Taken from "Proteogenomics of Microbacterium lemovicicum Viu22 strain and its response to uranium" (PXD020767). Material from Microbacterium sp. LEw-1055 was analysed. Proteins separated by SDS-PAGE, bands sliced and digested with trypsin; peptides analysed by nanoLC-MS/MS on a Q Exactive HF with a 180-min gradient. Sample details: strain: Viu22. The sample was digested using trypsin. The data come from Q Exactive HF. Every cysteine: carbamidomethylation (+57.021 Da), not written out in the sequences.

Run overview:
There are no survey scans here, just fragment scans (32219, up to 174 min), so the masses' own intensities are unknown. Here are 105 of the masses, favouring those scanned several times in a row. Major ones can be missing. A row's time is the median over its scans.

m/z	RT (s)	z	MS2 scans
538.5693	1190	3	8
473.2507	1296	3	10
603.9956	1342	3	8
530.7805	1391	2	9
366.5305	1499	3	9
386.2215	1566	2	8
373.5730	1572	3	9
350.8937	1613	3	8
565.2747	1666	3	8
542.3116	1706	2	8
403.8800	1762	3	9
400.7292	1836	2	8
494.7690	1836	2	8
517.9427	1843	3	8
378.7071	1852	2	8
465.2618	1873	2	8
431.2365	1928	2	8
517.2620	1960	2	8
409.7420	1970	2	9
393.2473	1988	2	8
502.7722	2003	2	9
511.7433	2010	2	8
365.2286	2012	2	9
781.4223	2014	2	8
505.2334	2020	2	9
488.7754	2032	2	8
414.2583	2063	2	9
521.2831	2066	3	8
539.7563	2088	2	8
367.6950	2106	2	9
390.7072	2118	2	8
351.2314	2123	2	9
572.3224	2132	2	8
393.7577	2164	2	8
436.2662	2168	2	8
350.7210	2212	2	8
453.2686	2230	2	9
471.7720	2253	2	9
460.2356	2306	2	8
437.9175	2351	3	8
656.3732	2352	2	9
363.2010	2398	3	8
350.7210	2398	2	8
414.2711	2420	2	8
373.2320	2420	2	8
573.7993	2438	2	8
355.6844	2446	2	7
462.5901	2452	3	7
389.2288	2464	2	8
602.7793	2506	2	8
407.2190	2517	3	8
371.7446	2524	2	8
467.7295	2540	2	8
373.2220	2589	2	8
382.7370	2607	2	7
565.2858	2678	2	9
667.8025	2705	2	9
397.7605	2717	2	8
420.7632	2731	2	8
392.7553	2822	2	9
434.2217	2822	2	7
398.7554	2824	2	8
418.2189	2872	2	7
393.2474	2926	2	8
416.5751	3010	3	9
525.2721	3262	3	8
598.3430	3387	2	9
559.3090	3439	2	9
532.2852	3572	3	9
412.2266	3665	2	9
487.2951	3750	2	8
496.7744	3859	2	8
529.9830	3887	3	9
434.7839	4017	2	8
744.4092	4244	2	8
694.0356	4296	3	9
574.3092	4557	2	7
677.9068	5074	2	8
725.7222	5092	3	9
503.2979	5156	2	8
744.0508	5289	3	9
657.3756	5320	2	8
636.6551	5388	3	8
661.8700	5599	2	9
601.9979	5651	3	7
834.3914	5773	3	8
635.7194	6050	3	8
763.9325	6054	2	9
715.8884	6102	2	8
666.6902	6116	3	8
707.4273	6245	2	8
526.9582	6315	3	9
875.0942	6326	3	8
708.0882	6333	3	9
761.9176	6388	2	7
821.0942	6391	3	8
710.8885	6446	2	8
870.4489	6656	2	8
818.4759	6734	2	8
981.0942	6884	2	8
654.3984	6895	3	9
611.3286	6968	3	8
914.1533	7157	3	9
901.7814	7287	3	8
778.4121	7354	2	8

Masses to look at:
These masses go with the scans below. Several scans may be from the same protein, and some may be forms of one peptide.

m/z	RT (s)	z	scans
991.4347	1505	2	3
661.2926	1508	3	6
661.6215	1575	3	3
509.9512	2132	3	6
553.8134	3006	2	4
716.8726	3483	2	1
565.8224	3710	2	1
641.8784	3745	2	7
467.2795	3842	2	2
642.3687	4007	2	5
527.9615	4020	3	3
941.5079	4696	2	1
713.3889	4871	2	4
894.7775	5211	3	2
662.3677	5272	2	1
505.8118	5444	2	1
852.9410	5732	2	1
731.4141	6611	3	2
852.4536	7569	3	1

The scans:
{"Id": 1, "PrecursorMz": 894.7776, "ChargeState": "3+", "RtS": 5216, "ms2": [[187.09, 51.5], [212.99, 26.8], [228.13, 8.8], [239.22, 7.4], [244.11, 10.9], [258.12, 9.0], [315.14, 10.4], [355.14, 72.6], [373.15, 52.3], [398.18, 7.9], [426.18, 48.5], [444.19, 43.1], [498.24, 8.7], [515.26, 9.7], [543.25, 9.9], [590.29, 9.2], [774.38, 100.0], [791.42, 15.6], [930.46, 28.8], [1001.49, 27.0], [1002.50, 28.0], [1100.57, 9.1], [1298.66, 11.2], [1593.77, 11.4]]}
Candidate sequences:
1. EGWAVQDTVDPDRLVAGVPSGTAGER, very likely, 90%
Annotation:
m/z 774.38: y8
m/z 355.14: b3-H2O
m/z 373.15: b3
m/z 426.18: b4-H2O
m/z 444.19: b4
m/z 930.46: y10
m/z 1002.50: y11 isotope
m/z 1001.49: y11
m/z 791.42: y16++
m/z 244.11: internal-GW
m/z 543.25: b5
m/z 515.26: y5-H2O
m/z 590.29: y6
m/z 1100.57: y12
m/z 258.12: internal-WA
m/z 228.13: internal-VQ

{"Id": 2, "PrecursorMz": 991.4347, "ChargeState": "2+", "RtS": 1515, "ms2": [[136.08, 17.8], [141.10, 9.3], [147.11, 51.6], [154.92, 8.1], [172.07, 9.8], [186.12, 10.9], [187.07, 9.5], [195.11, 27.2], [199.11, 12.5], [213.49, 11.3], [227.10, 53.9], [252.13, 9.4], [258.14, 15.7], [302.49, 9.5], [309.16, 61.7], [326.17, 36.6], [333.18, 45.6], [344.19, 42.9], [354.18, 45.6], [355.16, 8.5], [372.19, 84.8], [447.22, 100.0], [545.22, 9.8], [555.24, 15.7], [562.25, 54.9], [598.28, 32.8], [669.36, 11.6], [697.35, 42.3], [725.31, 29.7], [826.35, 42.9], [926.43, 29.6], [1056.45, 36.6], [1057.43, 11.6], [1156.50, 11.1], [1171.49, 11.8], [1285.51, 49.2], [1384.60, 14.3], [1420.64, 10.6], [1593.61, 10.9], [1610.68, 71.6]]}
Candidate sequences:
1. KGGEPEVNDTETYDNGEK, near certain, 99%
Annotation:
m/z 447.22: y4
m/z 372.19: b4
m/z 1610.68: y14
m/z 562.25: y5
m/z 227.10: internal-EP
m/z 147.11: y1
m/z 1285.51: y11
m/z 354.18: b4-H2O
m/z 333.18: y3
m/z 826.35: y7
m/z 344.19: a4
m/z 697.35: b7
m/z 326.17: internal-PEV
m/z 1056.45: y9
m/z 598.28: b6
m/z 725.31: y6
m/z 926.43: b9
m/z 136.08: imm. Y
m/z 258.14: y2-H2O
m/z 555.24: internal-PEVND
m/z 1384.60: y12
m/z 199.11: internal-EP-CO
m/z 1156.50: b11
m/z 186.12: b2
m/z 1420.64: b13
m/z 172.07: internal-NG
m/z 545.22: y5-NH3
m/z 187.07: internal-GE
m/z 355.16: b4-NH3

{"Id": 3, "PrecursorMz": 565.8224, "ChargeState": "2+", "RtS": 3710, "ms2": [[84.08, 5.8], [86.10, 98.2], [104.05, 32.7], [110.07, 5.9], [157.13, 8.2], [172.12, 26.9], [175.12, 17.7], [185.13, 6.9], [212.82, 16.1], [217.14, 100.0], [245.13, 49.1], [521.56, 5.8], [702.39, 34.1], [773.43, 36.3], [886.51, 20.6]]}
Candidate sequences:
1. MLLAGTANLAR, very likely, 90%
Annotation:
m/z 217.14: a2
m/z 86.10: imm. L/I
m/z 245.13: b2
m/z 773.43: y8
m/z 702.39: y7
m/z 104.05: imm. M
m/z 886.51: y9
m/z 175.12: y1
m/z 157.13: internal-LA-CO
m/z 185.13: internal-LA

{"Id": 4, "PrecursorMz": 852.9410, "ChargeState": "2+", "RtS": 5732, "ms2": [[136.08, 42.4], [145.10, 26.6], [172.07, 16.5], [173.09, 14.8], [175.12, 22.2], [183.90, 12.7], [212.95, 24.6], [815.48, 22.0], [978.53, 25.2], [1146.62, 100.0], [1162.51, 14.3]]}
Candidate sequences:
1. TANGTNPAYIEWLVR, very likely, 90%
Annotation:
m/z 1146.62: y9
m/z 136.08: imm. Y
m/z 145.10: a2
m/z 978.53: y7
m/z 175.12: y1
m/z 815.48: y6
m/z 172.07: internal-NG
m/z 173.09: b2

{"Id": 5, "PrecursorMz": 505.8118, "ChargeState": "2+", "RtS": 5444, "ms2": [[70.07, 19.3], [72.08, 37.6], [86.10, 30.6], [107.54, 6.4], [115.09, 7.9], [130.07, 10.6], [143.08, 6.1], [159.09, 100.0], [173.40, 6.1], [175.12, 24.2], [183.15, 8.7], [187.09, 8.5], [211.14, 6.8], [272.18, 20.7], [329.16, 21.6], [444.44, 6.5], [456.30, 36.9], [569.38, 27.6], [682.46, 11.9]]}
Candidate sequences:
1. AAWLLPIAR, near certain, 99%
Annotation:
m/z 159.09: imm. W
m/z 456.30: y4
m/z 86.10: imm. L/I
m/z 569.38: y5
m/z 175.12: y1
m/z 329.16: b3
m/z 70.07: imm. P
m/z 682.46: y6
m/z 183.15: internal-LP-CO
m/z 115.09: a2
m/z 211.14: internal-LP
m/z 143.08: b2

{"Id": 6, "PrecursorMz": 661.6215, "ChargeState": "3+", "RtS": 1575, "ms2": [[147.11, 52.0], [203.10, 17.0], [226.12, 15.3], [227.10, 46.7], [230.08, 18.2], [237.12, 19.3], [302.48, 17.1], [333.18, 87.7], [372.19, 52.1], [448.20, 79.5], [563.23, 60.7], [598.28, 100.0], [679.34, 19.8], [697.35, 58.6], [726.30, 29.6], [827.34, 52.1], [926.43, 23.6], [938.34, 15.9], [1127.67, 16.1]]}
Relative to scan 2, this peptide measures about 0.99 Da heavier. Recurring here: that scan's b4, b6, b7, b9, y1 and y3. Shifted by that mass: scan 2's y4 to 448.20, y5 to 563.23, y6 to 726.30, y7 to 827.34.
Candidate sequences:
1. KGGEPEVNDTETYDN[+0.9840]GEK, near certain, 98%
Annotation:
m/z 598.28: b6
m/z 333.18: y3
m/z 448.20: y4
m/z 563.23: y5
m/z 697.35: b7
m/z 372.19: b4
m/z 827.34: y7
m/z 147.11: y1
m/z 227.10: internal-EP
m/z 726.30: y6
m/z 926.43: b9
m/z 679.34: b7-H2O
m/z 230.08: internal-ND
m/z 226.12: b3-NH3

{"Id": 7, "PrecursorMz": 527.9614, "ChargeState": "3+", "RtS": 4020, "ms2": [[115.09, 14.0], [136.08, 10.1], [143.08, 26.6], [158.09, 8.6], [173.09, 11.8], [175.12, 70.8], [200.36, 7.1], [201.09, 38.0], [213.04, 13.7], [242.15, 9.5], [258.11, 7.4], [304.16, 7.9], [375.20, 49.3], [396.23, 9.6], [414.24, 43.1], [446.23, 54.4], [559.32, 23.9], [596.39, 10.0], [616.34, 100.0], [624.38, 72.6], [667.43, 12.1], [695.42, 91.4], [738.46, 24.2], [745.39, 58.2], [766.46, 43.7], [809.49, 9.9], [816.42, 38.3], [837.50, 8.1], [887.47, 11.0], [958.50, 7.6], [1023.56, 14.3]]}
Candidate sequences:
1. RGVTPLAAAEGLAAER, near certain, 99%
Annotation:
m/z 616.34: y6
m/z 695.42: b7
m/z 624.38: b6
m/z 175.12: y1
m/z 745.39: y7
m/z 446.23: y4
m/z 375.20: y3
m/z 766.46: b8
m/z 414.24: b4
m/z 816.42: y8
m/z 201.09: internal-AE
m/z 143.08: internal-AA
m/z 738.46: a8
m/z 559.32: y5
m/z 1023.56: b11
m/z 115.09: internal-AA-CO
m/z 667.43: a7
m/z 173.09: internal-AE-CO
m/z 887.47: y9
m/z 809.49: a9
m/z 396.23: b4-H2O
m/z 242.15: internal-GLA
m/z 158.09: y1-NH3
m/z 837.50: b9
m/z 304.16: y2
m/z 958.50: y10
m/z 258.11: internal-AEG

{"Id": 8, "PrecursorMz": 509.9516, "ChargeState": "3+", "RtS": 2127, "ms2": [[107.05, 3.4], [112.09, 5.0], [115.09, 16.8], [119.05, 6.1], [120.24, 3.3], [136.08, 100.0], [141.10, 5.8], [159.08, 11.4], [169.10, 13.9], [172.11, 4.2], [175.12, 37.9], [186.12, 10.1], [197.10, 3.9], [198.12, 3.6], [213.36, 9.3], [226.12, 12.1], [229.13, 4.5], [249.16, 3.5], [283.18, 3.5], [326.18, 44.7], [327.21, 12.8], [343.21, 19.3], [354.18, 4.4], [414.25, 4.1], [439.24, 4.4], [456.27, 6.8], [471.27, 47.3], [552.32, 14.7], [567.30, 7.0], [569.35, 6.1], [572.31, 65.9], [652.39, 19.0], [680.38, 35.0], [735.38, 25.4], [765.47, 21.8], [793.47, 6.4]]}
Candidate sequences:
1. IGRPQQLYTGAPAR, near certain, 99%
Annotation:
m/z 136.08: imm. Y
m/z 572.31: y6
m/z 471.27: y5
m/z 326.18: y3-NH3
m/z 175.12: y1
m/z 680.38: b6
m/z 735.38: y7
m/z 765.47: a7
m/z 343.21: y3
m/z 652.39: a6
m/z 552.32: b5
m/z 169.10: internal-AP
m/z 327.21: b3
m/z 226.12: internal-PQ
m/z 159.08: internal-TG
m/z 793.47: b7
m/z 141.10: internal-AP-CO
m/z 112.09: imm. R-NH3
m/z 229.13: y2-NH3
m/z 439.24: internal-GRPQ
m/z 354.18: internal-PQQ
m/z 172.11: y3++
m/z 414.25: y4
m/z 198.12: internal-PQ-CO

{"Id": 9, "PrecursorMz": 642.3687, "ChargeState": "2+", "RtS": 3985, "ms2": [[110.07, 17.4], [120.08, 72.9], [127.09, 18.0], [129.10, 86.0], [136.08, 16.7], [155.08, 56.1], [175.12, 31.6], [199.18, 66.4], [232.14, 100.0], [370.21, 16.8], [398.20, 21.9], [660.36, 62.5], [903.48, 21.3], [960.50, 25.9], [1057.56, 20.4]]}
Candidate sequences:
1. LIPGSGVITVN[+0.9840]GR, near certain, 98%
Annotation:
m/z 232.14: y2
m/z 199.18: a2
m/z 660.36: y6
m/z 155.08: internal-PG
m/z 175.12: y1
m/z 960.50: y10
m/z 903.48: y9
m/z 1057.56: y11
m/z 127.09: internal-PG-CO

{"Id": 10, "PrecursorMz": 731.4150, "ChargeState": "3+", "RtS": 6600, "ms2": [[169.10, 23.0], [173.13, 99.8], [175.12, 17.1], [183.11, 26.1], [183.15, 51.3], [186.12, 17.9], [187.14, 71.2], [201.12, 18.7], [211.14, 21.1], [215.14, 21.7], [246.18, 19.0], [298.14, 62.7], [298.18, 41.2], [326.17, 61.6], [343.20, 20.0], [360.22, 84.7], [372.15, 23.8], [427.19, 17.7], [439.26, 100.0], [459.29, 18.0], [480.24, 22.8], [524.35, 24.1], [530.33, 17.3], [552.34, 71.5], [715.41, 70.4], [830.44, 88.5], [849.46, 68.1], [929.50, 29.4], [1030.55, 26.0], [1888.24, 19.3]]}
Candidate sequences:
1. LPIDIPAEVTITVDGQAVNVK, very likely, 90%
Annotation:
m/z 439.26: b4
m/z 173.13: internal-VT-CO
m/z 830.44: y8
m/z 360.22: y3
m/z 552.34: b5
m/z 187.14: internal-TI-CO
m/z 715.41: y7
m/z 849.46: b8
m/z 298.14: internal-PAE
m/z 326.17: internal-PID
m/z 183.15: a2
m/z 929.50: y9
m/z 183.11: internal-VT-H2O
m/z 1030.55: y10
m/z 524.35: a5
m/z 372.15: internal-DGQA
m/z 169.10: internal-PA
m/z 215.14: internal-TI
m/z 211.14: b2
m/z 343.20: y3-NH3
m/z 246.18: y2
m/z 201.12: internal-VT
m/z 459.29: y4
m/z 530.33: y5

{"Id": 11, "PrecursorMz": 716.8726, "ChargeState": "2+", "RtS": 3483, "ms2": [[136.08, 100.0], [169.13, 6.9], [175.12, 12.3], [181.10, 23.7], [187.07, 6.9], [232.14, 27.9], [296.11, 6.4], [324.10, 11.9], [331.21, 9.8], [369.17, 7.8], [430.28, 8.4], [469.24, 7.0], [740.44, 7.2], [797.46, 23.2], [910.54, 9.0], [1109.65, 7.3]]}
Candidate sequences:
1. YCAQLGPAVAAGVR, very likely, 90%
Annotation:
m/z 136.08: imm. Y
m/z 797.46: y9
m/z 175.12: y1
m/z 324.10: b2
m/z 331.21: y3
m/z 1109.65: y12
m/z 740.44: y8
m/z 296.11: a2

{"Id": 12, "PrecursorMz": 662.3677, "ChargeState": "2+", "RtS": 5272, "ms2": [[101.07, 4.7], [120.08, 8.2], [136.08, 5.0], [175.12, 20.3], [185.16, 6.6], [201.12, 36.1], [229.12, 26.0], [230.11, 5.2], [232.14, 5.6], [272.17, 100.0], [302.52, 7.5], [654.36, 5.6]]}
Candidate sequences:
1. DIVTQIGLPDPR, very likely, 90%
Annotation:
m/z 272.17: y2
m/z 201.12: a2
m/z 229.12: b2
m/z 175.12: y1
m/z 654.36: y6
m/z 230.11: internal-TQ
m/z 101.07: imm. Q

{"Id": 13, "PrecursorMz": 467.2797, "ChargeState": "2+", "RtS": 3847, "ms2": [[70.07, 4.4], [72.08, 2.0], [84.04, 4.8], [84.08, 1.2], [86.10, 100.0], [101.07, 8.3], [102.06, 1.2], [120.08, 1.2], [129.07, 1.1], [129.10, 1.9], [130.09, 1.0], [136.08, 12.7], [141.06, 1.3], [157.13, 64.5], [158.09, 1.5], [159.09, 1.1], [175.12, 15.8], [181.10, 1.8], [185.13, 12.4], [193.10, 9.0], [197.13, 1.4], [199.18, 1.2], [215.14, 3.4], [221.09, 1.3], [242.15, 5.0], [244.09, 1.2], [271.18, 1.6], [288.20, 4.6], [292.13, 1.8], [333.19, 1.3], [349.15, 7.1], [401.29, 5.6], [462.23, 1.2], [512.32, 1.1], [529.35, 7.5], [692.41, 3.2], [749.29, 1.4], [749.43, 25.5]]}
Candidate sequences:
1. ALGYQLLR, near certain, 99%
Annotation:
m/z 86.10: imm. L/I
m/z 157.13: a2
m/z 749.43: y6
m/z 175.12: y1
m/z 136.08: imm. Y
m/z 185.13: b2
m/z 193.10: internal-GY-CO
m/z 101.07: imm. Q
m/z 529.35: y4
m/z 349.15: internal-GYQ
m/z 401.29: y3
m/z 242.15: b3
m/z 84.04: imm. Q-NH3
m/z 288.20: y2
m/z 692.41: y5
m/z 292.13: internal-YQ
m/z 271.18: y2-NH3
m/z 158.09: y1-NH3
m/z 221.09: internal-GY
m/z 462.23: internal-LGYQ
m/z 512.32: y4-NH3

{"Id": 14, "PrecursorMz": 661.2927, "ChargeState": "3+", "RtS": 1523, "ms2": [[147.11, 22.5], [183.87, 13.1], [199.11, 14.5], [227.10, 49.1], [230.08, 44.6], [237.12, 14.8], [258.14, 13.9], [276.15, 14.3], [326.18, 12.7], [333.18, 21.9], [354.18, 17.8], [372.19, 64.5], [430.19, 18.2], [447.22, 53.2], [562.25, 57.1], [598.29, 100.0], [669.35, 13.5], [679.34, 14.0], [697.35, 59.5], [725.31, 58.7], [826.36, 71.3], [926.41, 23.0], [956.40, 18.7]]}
Same neutral mass as scan 2, at another charge and at about the same time. Recurring here: scan 2's b7, b9, y1, y3, y4, y5, y6 and y7.
Candidate sequences:
1. KGGEPEVNDTETYDNGEK, near certain, 99%
Annotation:
m/z 598.29: b6
m/z 826.36: y7
m/z 372.19: b4
m/z 697.35: b7
m/z 725.31: y6
m/z 562.25: y5
m/z 447.22: y4
m/z 227.10: internal-EP
m/z 230.08: internal-ND
m/z 926.41: b9
m/z 147.11: y1
m/z 333.18: y3
m/z 430.19: y4-NH3
m/z 354.18: b4-H2O
m/z 199.11: internal-EP-CO
m/z 276.15: y2
m/z 679.34: b7-H2O
m/z 258.14: y2-H2O
m/z 669.35: a7

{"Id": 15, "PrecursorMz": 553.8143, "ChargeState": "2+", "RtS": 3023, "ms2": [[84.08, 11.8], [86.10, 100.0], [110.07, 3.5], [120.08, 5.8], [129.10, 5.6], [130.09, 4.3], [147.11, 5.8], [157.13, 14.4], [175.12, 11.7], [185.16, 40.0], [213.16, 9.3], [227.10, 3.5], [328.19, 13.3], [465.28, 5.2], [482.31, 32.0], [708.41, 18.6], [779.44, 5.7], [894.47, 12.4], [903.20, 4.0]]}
Candidate sequences:
1. IVDAPEPPLR, near certain, 99%
Annotation:
m/z 86.10: imm. L/I
m/z 185.16: a2
m/z 482.31: y4
m/z 708.41: y6
m/z 328.19: b3
m/z 894.47: y8
m/z 175.12: y1
m/z 213.16: b2
m/z 779.44: y7
m/z 465.28: y4-NH3
m/z 227.10: internal-PE

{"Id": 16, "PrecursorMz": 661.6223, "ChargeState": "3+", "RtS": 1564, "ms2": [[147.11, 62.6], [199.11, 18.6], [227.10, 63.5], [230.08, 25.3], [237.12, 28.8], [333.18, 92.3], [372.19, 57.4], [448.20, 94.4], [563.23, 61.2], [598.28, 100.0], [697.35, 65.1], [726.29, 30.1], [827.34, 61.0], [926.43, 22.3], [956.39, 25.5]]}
The same precursor as scan 6 and at about the same time. The peaks in common include that scan's b7, b9, y1, y3, y4, y5, y6 and y7.
Candidate sequences:
1. KGGEPEVNDTETYDN[+0.9840]GEK, near certain, 98%
Annotation:
m/z 598.28: b6
m/z 448.20: y4
m/z 333.18: y3
m/z 697.35: b7
m/z 227.10: internal-EP
m/z 147.11: y1
m/z 563.23: y5
m/z 827.34: y7
m/z 372.19: b4
m/z 726.29: y6
m/z 956.39: y8
m/z 230.08: internal-ND
m/z 926.43: b9
m/z 199.11: internal-EP-CO

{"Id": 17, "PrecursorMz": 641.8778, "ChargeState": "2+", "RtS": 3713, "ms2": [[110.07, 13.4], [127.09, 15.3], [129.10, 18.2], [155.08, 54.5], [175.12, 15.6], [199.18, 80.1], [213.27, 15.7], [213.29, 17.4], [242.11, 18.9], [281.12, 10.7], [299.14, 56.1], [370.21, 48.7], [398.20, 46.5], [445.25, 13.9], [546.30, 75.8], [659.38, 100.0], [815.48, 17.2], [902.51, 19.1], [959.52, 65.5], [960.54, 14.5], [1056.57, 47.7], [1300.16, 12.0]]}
Relative to scan 9, the neutral mass is about 0.98 Da lighter. The peaks in common include scan 9's y1. Moved by the same mass: scan 9's y6 to 659.38, y9 to 902.51, y10 to 959.52, y11 to 1056.57.
Candidate sequences:
1. LIPGSGVITVNGR, near certain, 99%
Annotation:
m/z 659.38: y6
m/z 199.18: a2
m/z 546.30: y5
m/z 959.52: y10
m/z 299.14: internal-PGSG
m/z 155.08: internal-PG
m/z 1056.57: y11
m/z 398.20: internal-PGSGV
m/z 902.51: y9
m/z 242.11: internal-PGS
m/z 815.48: y8
m/z 175.12: y1
m/z 127.09: internal-PG-CO
m/z 445.25: y4

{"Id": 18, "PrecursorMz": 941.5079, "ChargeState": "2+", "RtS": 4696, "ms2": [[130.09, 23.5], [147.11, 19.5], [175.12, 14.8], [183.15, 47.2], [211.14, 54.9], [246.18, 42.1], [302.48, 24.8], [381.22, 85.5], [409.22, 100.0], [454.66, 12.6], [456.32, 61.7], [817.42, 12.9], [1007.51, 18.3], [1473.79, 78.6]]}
Candidate sequences:
1. TGIHPDITTAFGNTPLVK, very likely, 90%
Annotation:
m/z 409.22: b4
m/z 381.22: a4
m/z 1473.79: y14
m/z 456.32: y4
m/z 211.14: internal-PL
m/z 183.15: internal-PL-CO
m/z 246.18: y2
m/z 130.09: y1-NH3
m/z 147.11: y1
m/z 1007.51: b10
m/z 817.42: b8-H2O

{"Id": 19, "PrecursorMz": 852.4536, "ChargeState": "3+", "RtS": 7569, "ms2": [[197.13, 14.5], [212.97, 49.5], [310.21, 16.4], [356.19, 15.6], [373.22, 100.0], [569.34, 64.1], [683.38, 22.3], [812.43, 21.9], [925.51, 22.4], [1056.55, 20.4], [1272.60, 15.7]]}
Candidate sequences:
1. MAKPVIVATQMLESMIENPVPTR, very likely, 90%
Annotation:
m/z 373.22: y3
m/z 569.34: y5
m/z 925.51: y8
m/z 683.38: y6
m/z 812.43: y7
m/z 1056.55: y9
m/z 310.21: internal-PVI
m/z 1272.60: y11
m/z 356.19: y3-NH3
m/z 197.13: internal-PV

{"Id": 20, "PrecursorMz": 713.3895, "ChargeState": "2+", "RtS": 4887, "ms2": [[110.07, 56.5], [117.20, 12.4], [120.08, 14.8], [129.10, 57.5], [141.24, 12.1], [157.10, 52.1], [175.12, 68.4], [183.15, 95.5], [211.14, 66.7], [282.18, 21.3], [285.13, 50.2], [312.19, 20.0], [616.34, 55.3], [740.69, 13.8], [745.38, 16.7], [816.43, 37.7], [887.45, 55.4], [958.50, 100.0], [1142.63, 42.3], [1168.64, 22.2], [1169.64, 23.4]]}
Against scan 7, the neutral mass is about 156.10 Da lighter. Shared peaks include scan 7's y1, y6, y7, y8, y9 and y10.
Candidate sequences:
1. GVTPLAAAEGLAAER, near certain, 99%
Annotation:
m/z 958.50: y10
m/z 183.15: internal-PL-CO
m/z 175.12: y1
m/z 211.14: internal-PL
m/z 129.10: a2
m/z 887.45: y9
m/z 616.34: y6
m/z 157.10: b2
m/z 816.43: y8
m/z 1169.64: y12 isotope
m/z 1168.64: y12
m/z 282.18: internal-PLA
m/z 312.19: internal-TPL
m/z 745.38: y7

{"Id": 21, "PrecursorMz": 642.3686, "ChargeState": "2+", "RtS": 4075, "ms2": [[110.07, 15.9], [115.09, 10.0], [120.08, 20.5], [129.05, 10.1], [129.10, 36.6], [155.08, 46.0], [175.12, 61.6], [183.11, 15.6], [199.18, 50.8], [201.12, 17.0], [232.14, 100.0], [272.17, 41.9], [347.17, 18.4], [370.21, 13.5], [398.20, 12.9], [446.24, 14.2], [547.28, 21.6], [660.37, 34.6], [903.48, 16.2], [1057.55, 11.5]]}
Same precursor as scan 9. Shared peaks include scan 9's y1, y2, y6, y9 and y11.
Candidate sequences:
1. LIPGSGVITVN[+0.9840]GR, near certain, 99%
Annotation:
m/z 232.14: y2
m/z 175.12: y1
m/z 199.18: a2
m/z 155.08: internal-PG
m/z 660.37: y6
m/z 547.28: y5
m/z 347.17: y3
m/z 201.12: internal-TV
m/z 903.48: y9
m/z 183.11: internal-TV-H2O
m/z 446.24: y4
m/z 398.20: internal-PGSGV
m/z 1057.55: y11

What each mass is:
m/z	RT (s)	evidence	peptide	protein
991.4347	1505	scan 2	KGGEPEVNDTETYDNGEK	-
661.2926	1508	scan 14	KGGEPEVNDTETYDNGEK	-
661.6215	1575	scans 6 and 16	KGGEPEVNDTETYDN[+0.9840]GEK	-
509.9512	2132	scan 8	IGRPQQLYTGAPAR	-
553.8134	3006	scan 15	IVDAPEPPLR	-
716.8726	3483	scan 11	YCAQLGPAVAAGVR	-
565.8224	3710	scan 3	MLLAGTANLAR	-
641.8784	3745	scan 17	LIPGSGVITVNGR	-
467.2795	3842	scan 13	ALGYQLLR	-
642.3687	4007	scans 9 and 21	LIPGSGVITVN[+0.9840]GR	-
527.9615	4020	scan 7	RGVTPLAAAEGLAAER	Leucine dehydrogenase (A0A4Y3QLJ8)
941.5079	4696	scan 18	TGIHPDITTAFGNTPLVK	-
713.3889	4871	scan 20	GVTPLAAAEGLAAER	Leucine dehydrogenase (A0A4Y3QLJ8)
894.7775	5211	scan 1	EGWAVQDTVDPDRLVAGVPSGTAGER	-
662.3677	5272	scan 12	DIVTQIGLPDPR	-
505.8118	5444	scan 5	AAWLLPIAR	-
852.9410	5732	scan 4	TANGTNPAYIEWLVR	-
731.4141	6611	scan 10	LPIDIPAEVTITVDGQAVNVK	-
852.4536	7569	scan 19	MAKPVIVATQMLESMIENPVPTR	-

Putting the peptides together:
- Scans 7 and 20: 2 peptides of Leucine dehydrogenase (ldh_1, A0A4Y3QLJ8, Microbacterium testaceum). These scans cover residues 331-346 of its 357 residues.